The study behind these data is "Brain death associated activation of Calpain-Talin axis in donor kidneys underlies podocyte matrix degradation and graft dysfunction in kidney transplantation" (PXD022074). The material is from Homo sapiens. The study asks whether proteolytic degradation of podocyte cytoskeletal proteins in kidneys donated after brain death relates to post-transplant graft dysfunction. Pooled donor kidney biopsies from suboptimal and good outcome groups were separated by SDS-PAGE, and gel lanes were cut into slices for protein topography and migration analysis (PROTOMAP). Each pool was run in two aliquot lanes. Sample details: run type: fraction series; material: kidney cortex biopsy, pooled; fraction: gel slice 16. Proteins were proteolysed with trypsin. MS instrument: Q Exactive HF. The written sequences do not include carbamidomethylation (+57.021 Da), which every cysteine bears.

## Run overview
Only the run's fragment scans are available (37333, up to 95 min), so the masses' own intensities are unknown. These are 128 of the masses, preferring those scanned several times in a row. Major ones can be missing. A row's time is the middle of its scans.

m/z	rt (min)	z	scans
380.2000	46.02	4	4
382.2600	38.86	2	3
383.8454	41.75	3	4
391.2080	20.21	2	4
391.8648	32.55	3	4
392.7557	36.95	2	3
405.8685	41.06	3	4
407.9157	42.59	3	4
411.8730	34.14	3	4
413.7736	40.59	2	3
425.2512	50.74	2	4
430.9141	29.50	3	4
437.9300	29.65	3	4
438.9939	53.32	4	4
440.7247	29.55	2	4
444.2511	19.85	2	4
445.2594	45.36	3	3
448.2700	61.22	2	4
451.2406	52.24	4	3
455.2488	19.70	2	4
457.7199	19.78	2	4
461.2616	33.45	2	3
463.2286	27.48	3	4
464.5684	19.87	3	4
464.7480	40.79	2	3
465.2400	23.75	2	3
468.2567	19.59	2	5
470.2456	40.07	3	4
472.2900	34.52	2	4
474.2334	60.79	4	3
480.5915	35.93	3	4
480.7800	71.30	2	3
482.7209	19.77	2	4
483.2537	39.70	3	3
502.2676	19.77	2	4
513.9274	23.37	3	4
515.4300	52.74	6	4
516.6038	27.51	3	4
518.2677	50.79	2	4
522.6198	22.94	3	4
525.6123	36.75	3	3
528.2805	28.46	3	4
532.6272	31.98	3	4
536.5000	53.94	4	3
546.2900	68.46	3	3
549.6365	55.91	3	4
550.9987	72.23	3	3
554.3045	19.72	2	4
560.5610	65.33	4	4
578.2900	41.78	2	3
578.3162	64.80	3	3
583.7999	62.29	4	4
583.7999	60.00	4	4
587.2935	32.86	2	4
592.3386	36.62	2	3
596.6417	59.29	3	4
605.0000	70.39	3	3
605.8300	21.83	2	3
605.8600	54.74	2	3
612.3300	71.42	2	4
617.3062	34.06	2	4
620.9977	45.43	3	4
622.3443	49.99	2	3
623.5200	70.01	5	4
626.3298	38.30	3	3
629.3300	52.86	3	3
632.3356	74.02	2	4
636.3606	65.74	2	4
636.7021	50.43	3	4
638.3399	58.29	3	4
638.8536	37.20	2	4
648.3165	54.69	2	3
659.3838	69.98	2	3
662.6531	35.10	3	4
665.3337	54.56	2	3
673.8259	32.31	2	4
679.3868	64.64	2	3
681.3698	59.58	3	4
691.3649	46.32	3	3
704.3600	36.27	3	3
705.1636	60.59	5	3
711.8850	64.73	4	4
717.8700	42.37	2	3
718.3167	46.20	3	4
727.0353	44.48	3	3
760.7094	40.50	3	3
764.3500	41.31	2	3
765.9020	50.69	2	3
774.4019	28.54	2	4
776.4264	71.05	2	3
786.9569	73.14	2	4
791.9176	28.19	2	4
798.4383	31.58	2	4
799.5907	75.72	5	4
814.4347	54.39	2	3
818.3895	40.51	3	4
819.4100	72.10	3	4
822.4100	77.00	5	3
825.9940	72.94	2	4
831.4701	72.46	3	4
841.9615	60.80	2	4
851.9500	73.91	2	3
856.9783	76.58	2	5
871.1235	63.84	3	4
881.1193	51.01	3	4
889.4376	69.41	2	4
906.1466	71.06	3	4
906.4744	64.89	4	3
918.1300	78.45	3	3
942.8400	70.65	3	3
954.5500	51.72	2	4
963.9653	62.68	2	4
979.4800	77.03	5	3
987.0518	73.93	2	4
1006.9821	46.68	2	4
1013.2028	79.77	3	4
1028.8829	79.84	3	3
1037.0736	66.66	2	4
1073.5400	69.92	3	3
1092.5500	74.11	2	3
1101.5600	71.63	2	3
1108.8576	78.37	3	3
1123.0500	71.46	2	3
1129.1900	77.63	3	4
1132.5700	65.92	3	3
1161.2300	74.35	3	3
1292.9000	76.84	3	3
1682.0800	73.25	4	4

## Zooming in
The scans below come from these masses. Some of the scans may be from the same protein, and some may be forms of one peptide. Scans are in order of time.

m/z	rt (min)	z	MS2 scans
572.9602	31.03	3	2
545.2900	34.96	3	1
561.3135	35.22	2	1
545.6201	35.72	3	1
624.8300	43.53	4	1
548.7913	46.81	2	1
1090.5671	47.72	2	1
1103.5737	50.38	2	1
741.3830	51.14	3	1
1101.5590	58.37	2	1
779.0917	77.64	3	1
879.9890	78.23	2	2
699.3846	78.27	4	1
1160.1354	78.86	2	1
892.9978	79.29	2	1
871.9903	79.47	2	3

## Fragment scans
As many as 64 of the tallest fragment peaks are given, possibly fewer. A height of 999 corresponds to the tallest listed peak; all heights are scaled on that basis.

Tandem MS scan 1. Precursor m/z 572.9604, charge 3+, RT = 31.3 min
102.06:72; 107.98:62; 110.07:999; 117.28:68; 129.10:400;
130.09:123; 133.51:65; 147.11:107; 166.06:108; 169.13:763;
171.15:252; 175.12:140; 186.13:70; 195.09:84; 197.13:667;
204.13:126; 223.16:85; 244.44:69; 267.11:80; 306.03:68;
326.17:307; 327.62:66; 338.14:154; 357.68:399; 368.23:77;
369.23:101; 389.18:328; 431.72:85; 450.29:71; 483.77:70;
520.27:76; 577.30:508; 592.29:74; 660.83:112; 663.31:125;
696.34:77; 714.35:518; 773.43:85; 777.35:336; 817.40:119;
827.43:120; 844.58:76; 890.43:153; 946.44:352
Best match: [Delta:H(2)C(2)]-VAEAHENIIHGSGATGK
Estimated probability: 0.90
Peaks accounted for: 147.11 -> y1, 204.13 -> y2, 520.27 -> y6, 577.30 -> y7, 714.35 -> y8, 357.68 -> y8++, 827.43 -> y9, 660.83 -> y13++, 197.13 -> b2, 326.17 -> b3, 663.31 -> b6, 777.35 -> b7, 389.18 -> b7++, 890.43 -> b8, 129.10 -> y1-H2O, 130.09 -> y1-NH3, 169.13 -> a2, 195.09 -> int(HG), 267.11 -> int(HE), 338.14 -> int(EAH), 102.06 -> imm E, 110.07 -> imm H

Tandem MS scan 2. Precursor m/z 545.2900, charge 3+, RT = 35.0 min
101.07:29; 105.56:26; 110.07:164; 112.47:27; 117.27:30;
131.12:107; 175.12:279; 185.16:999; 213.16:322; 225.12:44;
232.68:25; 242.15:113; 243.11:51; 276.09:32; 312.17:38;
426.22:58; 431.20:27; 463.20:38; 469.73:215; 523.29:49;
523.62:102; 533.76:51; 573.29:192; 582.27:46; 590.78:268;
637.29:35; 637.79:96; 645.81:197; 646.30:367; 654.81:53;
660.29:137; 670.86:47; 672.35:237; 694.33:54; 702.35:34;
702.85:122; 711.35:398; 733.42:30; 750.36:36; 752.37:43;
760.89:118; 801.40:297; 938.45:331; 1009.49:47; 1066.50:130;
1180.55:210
Best match: IVLQNGAHEVFNHR
Estimated probability: 0.99
Peaks accounted for: 175.12 -> y1, 312.17 -> y2, 426.22 -> y3, 573.29 -> y4, 672.35 -> y5, 801.40 -> y6, 938.45 -> y7, 469.73 -> y7++, 1009.49 -> y8, 1066.50 -> y9, 533.76 -> y9++, 1180.55 -> y10, 590.78 -> y10++, 654.81 -> y11++, 711.35 -> y12++, 760.89 -> y13++, 213.16 -> b2, 582.27 -> y10-NH3++, 645.81 -> y11-H2O++, 646.30 -> y11-NH3++, 702.35 -> y12-H2O++, 702.85 -> y12-NH3++, 752.37 -> y13-NH3++, 185.16 -> a2, 242.15 -> int(LQ), 243.11 -> int(QN), 101.07 -> imm Q, 110.07 -> imm H

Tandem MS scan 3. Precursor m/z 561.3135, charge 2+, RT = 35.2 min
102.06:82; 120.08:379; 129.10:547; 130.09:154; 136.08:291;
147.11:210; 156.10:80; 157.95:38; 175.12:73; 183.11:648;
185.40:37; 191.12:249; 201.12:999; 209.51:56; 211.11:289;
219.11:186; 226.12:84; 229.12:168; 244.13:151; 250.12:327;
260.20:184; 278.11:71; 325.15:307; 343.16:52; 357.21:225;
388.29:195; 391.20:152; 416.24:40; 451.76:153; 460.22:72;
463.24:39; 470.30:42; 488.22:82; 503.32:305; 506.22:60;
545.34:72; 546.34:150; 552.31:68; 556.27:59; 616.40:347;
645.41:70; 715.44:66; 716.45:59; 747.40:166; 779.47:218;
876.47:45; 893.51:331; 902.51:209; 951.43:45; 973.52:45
Best match: EVNYIDKIK
Estimated probability: 0.99
Peaks accounted for: 147.11 -> y1, 260.20 -> y2, 388.29 -> y3, 503.32 -> y4, 616.40 -> y5, 779.47 -> y6, 893.51 -> y7, 229.12 -> b2, 343.16 -> b3, 506.22 -> b4, 129.10 -> y1-H2O, 130.09 -> y1-NH3, 211.11 -> b2-H2O, 325.15 -> b3-H2O, 488.22 -> b4-H2O, 102.06 -> a1, 201.12 -> a2, 552.31 -> precursor-H2O++, 244.13 -> int(DK), 250.12 -> int(NY-CO), 278.11 -> int(NY), 357.21 -> int(IDK), 391.20 -> int(NYI), 470.30 -> int(IDKI), 136.08 -> imm Y

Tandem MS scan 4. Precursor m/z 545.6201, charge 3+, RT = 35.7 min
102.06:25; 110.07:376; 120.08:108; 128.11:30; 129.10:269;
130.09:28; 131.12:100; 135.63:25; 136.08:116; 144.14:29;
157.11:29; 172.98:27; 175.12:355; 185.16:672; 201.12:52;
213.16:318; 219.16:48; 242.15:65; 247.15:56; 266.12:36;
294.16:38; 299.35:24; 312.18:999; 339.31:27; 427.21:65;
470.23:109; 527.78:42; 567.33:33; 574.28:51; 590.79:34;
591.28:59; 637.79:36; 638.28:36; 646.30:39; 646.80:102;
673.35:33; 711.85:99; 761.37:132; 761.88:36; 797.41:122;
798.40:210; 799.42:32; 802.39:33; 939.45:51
Compared with scan 2, this peptide measures about 0.99 Da heavier. The peaks in common include that scan's b2, y1 and y2. Shifted by that mass: scan 2's y3 to 427.21, y4 to 574.28, y5 to 673.35, y6 to 802.39, y7 to 939.45.
Best match: IVLQNGAHEVFN[Deamidated]HR
Estimated probability: 0.99
Peaks accounted for: 175.12 -> y1, 312.18 -> y2, 427.21 -> y3, 574.28 -> y4, 673.35 -> y5, 802.39 -> y6, 939.45 -> y7, 470.23 -> y7++, 591.28 -> y10++, 711.85 -> y12++, 761.37 -> y13++, 213.16 -> b2, 157.11 -> y1-H2O, 646.30 -> y11-H2O++, 646.80 -> y11-NH3++, 185.16 -> a2, 242.15 -> int(LQ), 266.12 -> int(GAH), 102.06 -> imm E, 110.07 -> imm H, 120.08 -> imm F

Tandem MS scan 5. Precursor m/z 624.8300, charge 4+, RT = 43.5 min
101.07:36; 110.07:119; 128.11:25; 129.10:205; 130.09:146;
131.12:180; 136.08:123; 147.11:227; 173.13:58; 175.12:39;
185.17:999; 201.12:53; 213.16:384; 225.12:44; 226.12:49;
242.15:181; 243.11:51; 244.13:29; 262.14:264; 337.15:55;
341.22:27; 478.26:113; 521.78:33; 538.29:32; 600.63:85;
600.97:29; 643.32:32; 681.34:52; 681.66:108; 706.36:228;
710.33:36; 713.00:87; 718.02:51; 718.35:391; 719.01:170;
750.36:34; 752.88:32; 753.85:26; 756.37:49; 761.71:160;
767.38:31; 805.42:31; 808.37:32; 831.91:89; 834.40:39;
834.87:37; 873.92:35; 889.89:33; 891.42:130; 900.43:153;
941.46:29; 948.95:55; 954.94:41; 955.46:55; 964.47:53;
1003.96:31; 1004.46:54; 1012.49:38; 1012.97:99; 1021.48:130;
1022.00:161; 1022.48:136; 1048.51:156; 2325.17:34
Best match: IVLQNGAHEVFNHREVNYIDK isolated at M+1
Estimated probability: 0.65
Alternative assignments: IVLQN[Deamidated]GAHEVFNHREVNYIDK 0.25
Either deamidation, or the instrument picked a heavier isotope.
Peaks accounted for (top candidate): 147.11 -> y1, 262.14 -> y2, 538.29 -> y4, 767.38 -> y12++, 831.91 -> y13++, 900.43 -> y14++, 600.63 -> y14+++, 964.47 -> y16++, 643.32 -> y16+++, 1021.48 -> y17++, 681.34 -> y17+++, 761.71 -> y19+++, 213.16 -> b2, 129.10 -> y1-H2O, 130.09 -> y1-NH3, 244.13 -> y2-H2O, 891.42 -> y14-H2O++, 955.46 -> y16-H2O++, 1012.49 -> y17-H2O++, 1012.97 -> y17-NH3++, 185.17 -> a2, 242.15 -> int(LQ), 243.11 -> int(QN), 341.22 -> int(VLQ), 101.07 -> imm Q, 110.07 -> imm H, 136.08 -> imm Y

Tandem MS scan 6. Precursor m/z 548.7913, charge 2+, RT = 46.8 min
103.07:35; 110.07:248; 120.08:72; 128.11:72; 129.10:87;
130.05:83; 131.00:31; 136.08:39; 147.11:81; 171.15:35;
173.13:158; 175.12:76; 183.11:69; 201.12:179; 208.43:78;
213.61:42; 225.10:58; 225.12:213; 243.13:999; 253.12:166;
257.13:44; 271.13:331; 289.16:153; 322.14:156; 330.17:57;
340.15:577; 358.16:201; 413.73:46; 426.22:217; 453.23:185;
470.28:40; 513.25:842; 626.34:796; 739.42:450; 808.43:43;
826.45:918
Best match: [Acetyl]-DLSLLSHGGR
Estimated probability: 0.85
Peaks accounted for: 175.12 -> y1, 289.16 -> y3, 426.22 -> y4, 513.25 -> y5, 257.13 -> y5++, 626.34 -> y6, 739.42 -> y7, 826.45 -> y8, 413.73 -> y8++, 271.13 -> b2, 358.16 -> b3, 808.43 -> b7, 253.12 -> b2-H2O, 340.15 -> b3-H2O, 453.23 -> b4-H2O, 130.05 -> a1, 243.13 -> a2, 330.17 -> a3, 173.13 -> int(LS-CO), 183.11 -> int(LS-H2O), 201.12 -> int(LS), 225.10 -> int(SH), 110.07 -> imm H

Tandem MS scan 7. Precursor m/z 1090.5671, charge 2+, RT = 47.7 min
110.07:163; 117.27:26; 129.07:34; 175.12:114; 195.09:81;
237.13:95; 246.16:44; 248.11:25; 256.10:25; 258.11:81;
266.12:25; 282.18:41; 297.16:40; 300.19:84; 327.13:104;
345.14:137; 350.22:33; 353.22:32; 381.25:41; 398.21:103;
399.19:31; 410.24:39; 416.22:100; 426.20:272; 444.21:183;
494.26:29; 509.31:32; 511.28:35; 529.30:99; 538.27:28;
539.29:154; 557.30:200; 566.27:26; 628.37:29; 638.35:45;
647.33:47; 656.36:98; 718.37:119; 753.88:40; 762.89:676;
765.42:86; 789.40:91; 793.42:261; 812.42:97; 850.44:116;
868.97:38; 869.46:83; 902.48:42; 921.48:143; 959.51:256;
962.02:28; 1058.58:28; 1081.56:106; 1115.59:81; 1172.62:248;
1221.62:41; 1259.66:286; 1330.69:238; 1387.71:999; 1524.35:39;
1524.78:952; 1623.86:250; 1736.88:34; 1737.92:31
Best match: AGESVLVHGASGGVGLAACQIAR
Estimated probability: 0.99
Peaks accounted for: 175.12 -> y1, 246.16 -> y2, 647.33 -> y5, 718.37 -> y6, 789.40 -> y7, 902.48 -> y8, 959.51 -> y9, 1058.58 -> y10, 1115.59 -> y11, 1172.62 -> y12, 1259.66 -> y13, 1330.69 -> y14, 1387.71 -> y15, 1524.78 -> y16, 762.89 -> y16++, 812.42 -> y17++, 868.97 -> y18++, 962.02 -> y20++, 129.07 -> b2, 258.11 -> b3, 345.14 -> b4, 444.21 -> b5, 557.30 -> b6, 656.36 -> b7, 793.42 -> b8, 850.44 -> b9, 921.48 -> b10, 1221.62 -> b14, 753.88 -> y16-H2O++, 327.13 -> b4-H2O, 426.20 -> b5-H2O, 539.29 -> b6-H2O, 638.35 -> b7-H2O, 416.22 -> a5, 529.30 -> a6, 628.37 -> a7, 765.42 -> a8, 1081.56 -> precursor-H2O++, 195.09 -> int(HG), 237.13 -> int(VH), 266.12 -> int(HGA), 282.18 -> int(SVL-H2O), 300.19 -> int(SVL), 350.22 -> int(LVH), 110.07 -> imm H

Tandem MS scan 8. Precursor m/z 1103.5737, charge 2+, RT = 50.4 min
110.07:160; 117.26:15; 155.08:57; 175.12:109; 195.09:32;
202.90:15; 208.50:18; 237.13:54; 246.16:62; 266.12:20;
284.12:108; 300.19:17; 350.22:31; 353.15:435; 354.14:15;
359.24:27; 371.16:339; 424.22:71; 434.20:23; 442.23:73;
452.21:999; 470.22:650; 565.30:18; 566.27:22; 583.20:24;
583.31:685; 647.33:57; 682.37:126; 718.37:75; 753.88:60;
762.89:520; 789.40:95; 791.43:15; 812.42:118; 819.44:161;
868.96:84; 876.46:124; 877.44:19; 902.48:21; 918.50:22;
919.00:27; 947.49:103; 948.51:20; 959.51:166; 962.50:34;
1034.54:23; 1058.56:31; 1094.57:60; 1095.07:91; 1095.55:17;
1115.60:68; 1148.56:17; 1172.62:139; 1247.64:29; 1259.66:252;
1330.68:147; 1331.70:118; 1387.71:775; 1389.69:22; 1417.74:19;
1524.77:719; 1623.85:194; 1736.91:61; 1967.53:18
Compared with scan 7, the neutral mass is about 26.01 Da heavier. Shared peaks include that scan's y12, y13, y14, y15, y16, y16++, y17++ and y18++. Shifted by that mass: that scan's b2 to 155.08, b3 to 284.12, b4 to 371.16, b5 to 470.22, b6 to 583.31.
Best match: [Delta:H(2)C(2)]-AGESVLVHGASGGVGLAACQIAR
Estimated probability: 0.90
Peaks accounted for: 175.12 -> y1, 246.16 -> y2, 359.24 -> y3, 647.33 -> y5, 718.37 -> y6, 789.40 -> y7, 902.48 -> y8, 959.51 -> y9, 1115.60 -> y11, 1172.62 -> y12, 1259.66 -> y13, 1330.68 -> y14, 1387.71 -> y15, 1524.77 -> y16, 762.89 -> y16++, 1623.85 -> y17, 812.42 -> y17++, 1736.91 -> y18, 868.96 -> y18++, 918.50 -> y19++, 155.08 -> b2, 284.12 -> b3, 371.16 -> b4, 470.22 -> b5, 583.31 -> b6, 682.37 -> b7, 819.44 -> b8, 876.46 -> b9, 947.49 -> b10, 1034.54 -> b11, 1148.56 -> b13, 1247.64 -> b14, 1417.74 -> b16, 753.88 -> y16-H2O++, 353.15 -> b4-H2O, 452.21 -> b5-H2O, 565.30 -> b6-H2O, 442.23 -> a5, 1094.57 -> precursor-H2O++, 1095.07 -> precursor-NH3++, 195.09 -> int(HG), 237.13 -> int(VH), 266.12 -> int(HGA), 300.19 -> int(SVL), 350.22 -> int(LVH), 110.07 -> imm H, 919.00 -> y19++ isotope

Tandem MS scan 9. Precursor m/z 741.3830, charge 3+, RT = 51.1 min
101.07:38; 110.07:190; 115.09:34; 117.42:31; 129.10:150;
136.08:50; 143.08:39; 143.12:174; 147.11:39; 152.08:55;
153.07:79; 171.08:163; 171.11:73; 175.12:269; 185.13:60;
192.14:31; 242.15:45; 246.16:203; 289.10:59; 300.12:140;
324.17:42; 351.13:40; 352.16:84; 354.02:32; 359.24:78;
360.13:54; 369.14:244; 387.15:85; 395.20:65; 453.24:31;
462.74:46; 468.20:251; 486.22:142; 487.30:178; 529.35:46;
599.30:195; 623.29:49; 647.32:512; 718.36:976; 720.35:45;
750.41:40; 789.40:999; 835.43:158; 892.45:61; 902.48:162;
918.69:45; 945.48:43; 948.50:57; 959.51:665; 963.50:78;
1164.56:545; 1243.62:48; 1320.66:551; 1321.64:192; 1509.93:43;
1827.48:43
Compared with scan 7, this peptide measures about 42.01 Da heavier. Recurring here: that scan's y1, y2, y5, y6, y7, y8 and y9. Shifted by that mass: scan 7's b2 to 171.08, b3 to 300.12, b4 to 387.15, b5 to 486.22, b6 to 599.30.
Best match: [Acetyl]-AGESVLVHGASGGVGLAACQIAR
Estimated probability: 0.90
Peaks accounted for: 175.12 -> y1, 246.16 -> y2, 359.24 -> y3, 487.30 -> y4, 647.32 -> y5, 324.17 -> y5++, 718.36 -> y6, 789.40 -> y7, 395.20 -> y7++, 902.48 -> y8, 959.51 -> y9, 171.08 -> b2, 300.12 -> b3, 387.15 -> b4, 486.22 -> b5, 599.30 -> b6, 835.43 -> b8, 892.45 -> b9, 963.50 -> b10, 1164.56 -> b13, 1320.66 -> b15, 153.07 -> b2-H2O, 369.14 -> b4-H2O, 468.20 -> b5-H2O, 945.48 -> b10-H2O, 143.08 -> a2, 143.12 -> int(GL-CO), 171.11 -> int(GL), 185.13 -> int(LA), 242.15 -> int(QI), 289.10 -> int(CQ), 360.13 -> int(ACQ), 101.07 -> imm Q, 110.07 -> imm H

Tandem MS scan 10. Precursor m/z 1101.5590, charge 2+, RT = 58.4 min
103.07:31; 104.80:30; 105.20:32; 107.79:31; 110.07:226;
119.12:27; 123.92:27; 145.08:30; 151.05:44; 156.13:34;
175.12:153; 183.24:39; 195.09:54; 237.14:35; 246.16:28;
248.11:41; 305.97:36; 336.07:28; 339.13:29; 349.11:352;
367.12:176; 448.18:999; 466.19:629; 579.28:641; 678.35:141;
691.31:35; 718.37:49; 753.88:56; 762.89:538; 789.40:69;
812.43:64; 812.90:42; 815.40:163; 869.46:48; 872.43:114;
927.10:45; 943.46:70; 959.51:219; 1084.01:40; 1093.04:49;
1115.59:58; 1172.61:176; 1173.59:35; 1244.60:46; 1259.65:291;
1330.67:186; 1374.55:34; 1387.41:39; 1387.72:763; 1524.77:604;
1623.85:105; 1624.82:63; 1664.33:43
Against scan 7, the neutral mass is about 21.98 Da heavier. Recurring here: scan 7's y11, y12, y13, y14, y15, y16, y16++ and y17++. Shifted by that mass: scan 7's b4 to 367.12, b5 to 466.19, b6 to 579.28, b7 to 678.35, b8 to 815.40.
Best match: AGESVLVHGASGGVGLAACQIAR + a sodium ion in place of a proton (+21.982 Da) (site open)
Estimated probability: 0.90
Peaks accounted for: 175.12 -> y1, 246.16 -> y2, 718.37 -> y6, 789.40 -> y7, 959.51 -> y9, 1115.59 -> y11, 1172.61 -> y12, 1259.65 -> y13, 1330.67 -> y14, 1387.72 -> y15, 1524.77 -> y16, 762.89 -> y16++, 1623.85 -> y17, 812.43 -> y17++, 367.12 -> b4, 466.19 -> b5, 579.28 -> b6, 678.35 -> b7, 815.40 -> b8, 872.43 -> b9, 943.46 -> b10, 753.88 -> y16-H2O++, 349.11 -> b4-H2O, 448.18 -> b5-H2O, 339.13 -> a4, 1093.04 -> precursor-NH3++, 195.09 -> int(HG), 237.14 -> int(VH), 110.07 -> imm H

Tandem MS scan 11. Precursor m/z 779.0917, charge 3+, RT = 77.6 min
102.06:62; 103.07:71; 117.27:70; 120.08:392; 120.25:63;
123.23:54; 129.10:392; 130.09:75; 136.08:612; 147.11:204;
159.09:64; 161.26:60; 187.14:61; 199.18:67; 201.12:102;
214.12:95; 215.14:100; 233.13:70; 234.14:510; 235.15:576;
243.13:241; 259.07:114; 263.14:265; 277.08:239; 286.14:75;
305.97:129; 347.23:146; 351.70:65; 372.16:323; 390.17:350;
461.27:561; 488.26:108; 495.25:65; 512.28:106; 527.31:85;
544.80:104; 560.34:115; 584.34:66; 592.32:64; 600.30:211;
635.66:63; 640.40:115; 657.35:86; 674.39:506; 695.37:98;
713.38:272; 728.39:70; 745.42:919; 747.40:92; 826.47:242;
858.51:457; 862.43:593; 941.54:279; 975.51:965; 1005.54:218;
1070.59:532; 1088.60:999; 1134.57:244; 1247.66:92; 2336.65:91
Best match: YVGEKGIDIIIEM[Oxidation]LANVNLSK
Estimated probability: 0.99
Peaks accounted for: 147.11 -> y1, 234.14 -> y2, 347.23 -> y3, 461.27 -> y4, 560.34 -> y5, 674.39 -> y6, 745.42 -> y7, 858.51 -> y8, 1005.54 -> y9, 1134.57 -> y10, 1247.66 -> y11, 263.14 -> b2, 747.40 -> b7, 862.43 -> b8, 975.51 -> b9, 488.26 -> b9++, 1088.60 -> b10, 544.80 -> b10++, 129.10 -> y1-H2O, 130.09 -> y1-NH3, 657.35 -> y6-NH3, 728.39 -> y7-NH3, 941.54 -> y9-CH4SO, 1070.59 -> b10-H2O, 235.15 -> a2, 201.12 -> int(LS), 214.12 -> int(NV), 215.14 -> int(IE-CO), 243.13 -> int(IE), 259.07 -> int(EM[Oxidation]-H2O), 277.08 -> int(EM[Oxidation]), 286.14 -> int(VGE), 372.16 -> int(IEM[Oxidation]-H2O), 390.17 -> int(IEM[Oxidation]), 102.06 -> imm E, 136.08 -> imm Y

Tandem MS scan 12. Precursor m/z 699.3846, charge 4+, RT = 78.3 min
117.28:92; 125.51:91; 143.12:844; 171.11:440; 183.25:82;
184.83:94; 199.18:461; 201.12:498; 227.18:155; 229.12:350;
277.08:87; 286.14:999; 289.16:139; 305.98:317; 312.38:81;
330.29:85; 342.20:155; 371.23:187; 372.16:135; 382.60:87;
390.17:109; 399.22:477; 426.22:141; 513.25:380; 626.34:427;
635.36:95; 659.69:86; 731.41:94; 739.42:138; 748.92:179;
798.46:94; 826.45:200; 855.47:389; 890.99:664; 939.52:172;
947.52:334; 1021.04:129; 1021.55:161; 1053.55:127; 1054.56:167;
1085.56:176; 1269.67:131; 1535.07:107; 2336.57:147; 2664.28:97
Relative to scan 6, this peptide measures about 1697.94 Da heavier. Recurring here: scan 6's y3, y4, y5, y6, y7 and y8.
Best match: GIDIIIEM[Oxidation]LANVNLSKDLSLLSHGGR
Estimated probability: 0.99
Peaks accounted for: 289.16 -> y3, 426.22 -> y4, 513.25 -> y5, 626.34 -> y6, 739.42 -> y7, 826.45 -> y8, 939.52 -> y9, 1054.56 -> y10, 1269.67 -> y12, 635.36 -> y12++, 748.92 -> y14++, 798.46 -> y15++, 855.47 -> y16++, 890.99 -> y17++, 947.52 -> y18++, 1021.04 -> y19++, 1085.56 -> y20++, 171.11 -> b2, 286.14 -> b3, 399.22 -> b4, 143.12 -> a2, 371.23 -> a4, 199.18 -> int(II-CO), 201.12 -> int(LS), 227.18 -> int(II), 229.12 -> int(ID), 277.08 -> int(EM[Oxidation]), 342.20 -> int(IDI), 372.16 -> int(IEM[Oxidation]-H2O), 390.17 -> int(IEM[Oxidation])

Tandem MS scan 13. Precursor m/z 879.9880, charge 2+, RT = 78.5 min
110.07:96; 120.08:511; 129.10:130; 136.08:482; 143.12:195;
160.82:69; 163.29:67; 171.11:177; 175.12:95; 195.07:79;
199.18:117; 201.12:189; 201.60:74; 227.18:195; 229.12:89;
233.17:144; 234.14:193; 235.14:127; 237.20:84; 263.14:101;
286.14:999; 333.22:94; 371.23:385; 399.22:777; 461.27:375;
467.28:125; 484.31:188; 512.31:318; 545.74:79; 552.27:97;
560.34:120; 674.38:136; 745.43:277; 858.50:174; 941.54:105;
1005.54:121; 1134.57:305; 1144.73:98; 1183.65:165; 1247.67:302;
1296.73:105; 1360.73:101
Against scan 11, this peptide measures about 576.29 Da lighter. Shared peaks include scan 11's y4, y5, y6, y7, y8, y9, y10 and y11. Moved by the same mass: scan 11's b7 to 171.11 (b2 here), b8 to 286.14 (b3 here), b9 to 399.22 (b4 here), b10 to 512.31 (b5 here).
Best match: GIDIIIEM[Oxidation]LANVNLSK
Estimated probability: 0.99
Peaks accounted for: 234.14 -> y2, 461.27 -> y4, 560.34 -> y5, 674.38 -> y6, 745.43 -> y7, 858.50 -> y8, 1005.54 -> y9, 1134.57 -> y10, 1247.67 -> y11, 1360.73 -> y12, 171.11 -> b2, 286.14 -> b3, 399.22 -> b4, 512.31 -> b5, 129.10 -> y1-H2O, 941.54 -> y9-CH4SO, 143.12 -> a2, 371.23 -> a4, 484.31 -> a5, 199.18 -> int(II-CO), 201.12 -> int(LS), 227.18 -> int(II), 229.12 -> int(ID)

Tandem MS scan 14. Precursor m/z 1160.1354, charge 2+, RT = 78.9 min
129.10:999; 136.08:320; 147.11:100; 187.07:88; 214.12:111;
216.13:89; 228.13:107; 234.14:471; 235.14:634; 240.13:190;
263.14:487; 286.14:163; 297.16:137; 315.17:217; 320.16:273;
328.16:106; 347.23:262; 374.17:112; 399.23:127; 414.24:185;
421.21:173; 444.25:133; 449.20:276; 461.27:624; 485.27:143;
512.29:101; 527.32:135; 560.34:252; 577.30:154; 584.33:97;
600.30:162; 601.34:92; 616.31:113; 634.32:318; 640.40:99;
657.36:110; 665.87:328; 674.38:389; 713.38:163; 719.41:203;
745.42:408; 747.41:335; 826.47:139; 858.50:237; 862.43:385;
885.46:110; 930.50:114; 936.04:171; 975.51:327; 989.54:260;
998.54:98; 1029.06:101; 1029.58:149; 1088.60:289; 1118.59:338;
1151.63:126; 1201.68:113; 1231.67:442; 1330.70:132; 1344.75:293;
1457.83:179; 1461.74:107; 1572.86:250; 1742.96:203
Against scan 11, this peptide measures about 16.00 Da lighter. The peaks in common include that scan's y1, y2, y3, y4, y5, y6, y7 and y8. Shifted by that mass: that scan's y9 to 989.54, y10 to 1118.59, y11 to 1231.67.
Best match: YVGEKGIDIIIEMLANVNLSK
Estimated probability: 0.99
Peaks accounted for: 147.11 -> y1, 234.14 -> y2, 347.23 -> y3, 461.27 -> y4, 560.34 -> y5, 674.38 -> y6, 745.42 -> y7, 858.50 -> y8, 989.54 -> y9, 1118.59 -> y10, 1231.67 -> y11, 1344.75 -> y12, 1457.83 -> y13, 1572.86 -> y14, 1742.96 -> y16, 936.04 -> y17++, 1029.06 -> y19++, 263.14 -> b2, 320.16 -> b3, 449.20 -> b4, 577.30 -> b5, 634.32 -> b6, 747.41 -> b7, 862.43 -> b8, 975.51 -> b9, 1088.60 -> b10, 1201.68 -> b11, 601.34 -> b11++, 665.87 -> b12++, 129.10 -> y1-H2O, 216.13 -> y2-H2O, 444.25 -> y4-NH3, 657.36 -> y6-NH3, 616.31 -> b6-H2O, 235.14 -> a2, 421.21 -> a4, 719.41 -> a7, 1151.63 -> precursor-NH3++, 187.07 -> int(GE), 214.12 -> int(NV), 228.13 -> int(NL), 286.14 -> int(VGE), 297.16 -> int(GEK-H2O), 315.17 -> int(GEK), 328.16 -> int(NVN), 374.17 -> int(IEM), 414.24 -> int(VGEK), 136.08 -> imm Y

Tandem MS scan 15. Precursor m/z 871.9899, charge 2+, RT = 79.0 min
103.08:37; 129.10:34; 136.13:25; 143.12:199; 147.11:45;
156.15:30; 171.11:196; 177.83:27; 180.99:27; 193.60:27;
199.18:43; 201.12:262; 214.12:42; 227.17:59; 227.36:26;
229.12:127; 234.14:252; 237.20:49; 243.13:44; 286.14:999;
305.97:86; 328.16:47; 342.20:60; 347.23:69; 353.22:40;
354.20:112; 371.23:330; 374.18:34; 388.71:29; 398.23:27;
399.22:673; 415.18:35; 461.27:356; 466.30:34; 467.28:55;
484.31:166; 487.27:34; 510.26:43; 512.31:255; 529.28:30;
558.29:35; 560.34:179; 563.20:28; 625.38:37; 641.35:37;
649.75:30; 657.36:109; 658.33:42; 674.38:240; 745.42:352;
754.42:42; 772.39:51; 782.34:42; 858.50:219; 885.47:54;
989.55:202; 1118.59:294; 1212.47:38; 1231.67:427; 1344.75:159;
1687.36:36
Against scan 13, this peptide measures about 16.00 Da lighter. Shared peaks include that scan's b4, b5, y2, y4, y5, y6, y7 and y8. Moved by the same mass: that scan's y9 to 989.55, y10 to 1118.59, y11 to 1231.67, y12 to 1344.75.
Best match: GIDIIIEMLANVNLSK
Estimated probability: 0.99
Peaks accounted for: 147.11 -> y1, 234.14 -> y2, 347.23 -> y3, 461.27 -> y4, 560.34 -> y5, 674.38 -> y6, 745.42 -> y7, 858.50 -> y8, 989.55 -> y9, 1118.59 -> y10, 1231.67 -> y11, 1344.75 -> y12, 171.11 -> b2, 286.14 -> b3, 399.22 -> b4, 512.31 -> b5, 885.47 -> b8, 129.10 -> y1-H2O, 657.36 -> y6-NH3, 143.12 -> a2, 371.23 -> a4, 484.31 -> a5, 199.18 -> int(II-CO), 201.12 -> int(LS), 214.12 -> int(NV), 227.17 -> int(II), 229.12 -> int(ID), 243.13 -> int(IE), 328.16 -> int(NVN), 342.20 -> int(IDI), 374.18 -> int(IEM)

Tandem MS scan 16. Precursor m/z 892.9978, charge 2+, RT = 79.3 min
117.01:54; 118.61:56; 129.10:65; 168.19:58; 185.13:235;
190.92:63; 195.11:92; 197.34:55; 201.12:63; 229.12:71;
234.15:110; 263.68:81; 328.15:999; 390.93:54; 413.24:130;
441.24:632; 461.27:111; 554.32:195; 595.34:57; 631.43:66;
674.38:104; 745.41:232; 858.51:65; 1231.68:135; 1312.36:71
Compared with scan 15, this peptide measures about 42.02 Da heavier. Shared peaks include scan 15's y2, y4, y6, y7, y8 and y11. Moved by the same mass: that scan's b3 to 328.15, b4 to 441.24, b5 to 554.32.
Best match: [Acetyl]-GIDIIIEMLANVNLSK
Estimated probability: 0.90
Peaks accounted for: 234.15 -> y2, 461.27 -> y4, 674.38 -> y6, 745.41 -> y7, 858.51 -> y8, 1231.68 -> y11, 328.15 -> b3, 441.24 -> b4, 554.32 -> b5, 129.10 -> y1-H2O, 195.11 -> b2-H2O, 185.13 -> a2, 413.24 -> a4, 201.12 -> int(LS), 229.12 -> int(ID)

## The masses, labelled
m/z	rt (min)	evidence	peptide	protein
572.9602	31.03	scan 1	[Delta:H(2)C(2)]-VAEAHENIIHGSGATGK	CRYZ
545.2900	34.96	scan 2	IVLQNGAHEVFNHR	CRYZ
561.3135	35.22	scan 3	EVNYIDKIK	CRYZ
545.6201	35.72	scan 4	IVLQNGAHEVFN[Deamidated]HR	CRYZ
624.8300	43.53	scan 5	IVLQNGAHEVFNHREVNYIDK isolated at M+1 (uncertain)	CRYZ
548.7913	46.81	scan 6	[Acetyl]-DLSLLSHGGR	CRYZ
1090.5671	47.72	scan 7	AGESVLVHGASGGVGLAACQIAR	CRYZ
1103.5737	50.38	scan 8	[Delta:H(2)C(2)]-AGESVLVHGASGGVGLAACQIAR	CRYZ
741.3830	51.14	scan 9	[Acetyl]-AGESVLVHGASGGVGLAACQIAR	CRYZ
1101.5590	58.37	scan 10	AGESVLVHGASGGVGLAACQIAR and a sodium ion in place of a proton (+21.982 Da), position not fixed by the fragments	CRYZ
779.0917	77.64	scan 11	YVGEKGIDIIIEM[Oxidation]LANVNLSK	CRYZ
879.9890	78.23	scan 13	GIDIIIEM[Oxidation]LANVNLSK	CRYZ
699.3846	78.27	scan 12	GIDIIIEM[Oxidation]LANVNLSKDLSLLSHGGR	CRYZ
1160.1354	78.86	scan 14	YVGEKGIDIIIEMLANVNLSK	CRYZ
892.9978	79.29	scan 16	[Acetyl]-GIDIIIEMLANVNLSK	CRYZ
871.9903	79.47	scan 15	GIDIIIEMLANVNLSK	CRYZ

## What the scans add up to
- Scans 1, 2, 3, 4, 5, 6, 7, 8, 9, 10, 11, 12, 13, 14, 15 and 16: 9 peptides of Quinone oxidoreductase (CRYZ, Q08257). These scans cover residues 148-170, 188-210, 212-242 and 308-324 of its 329 residues.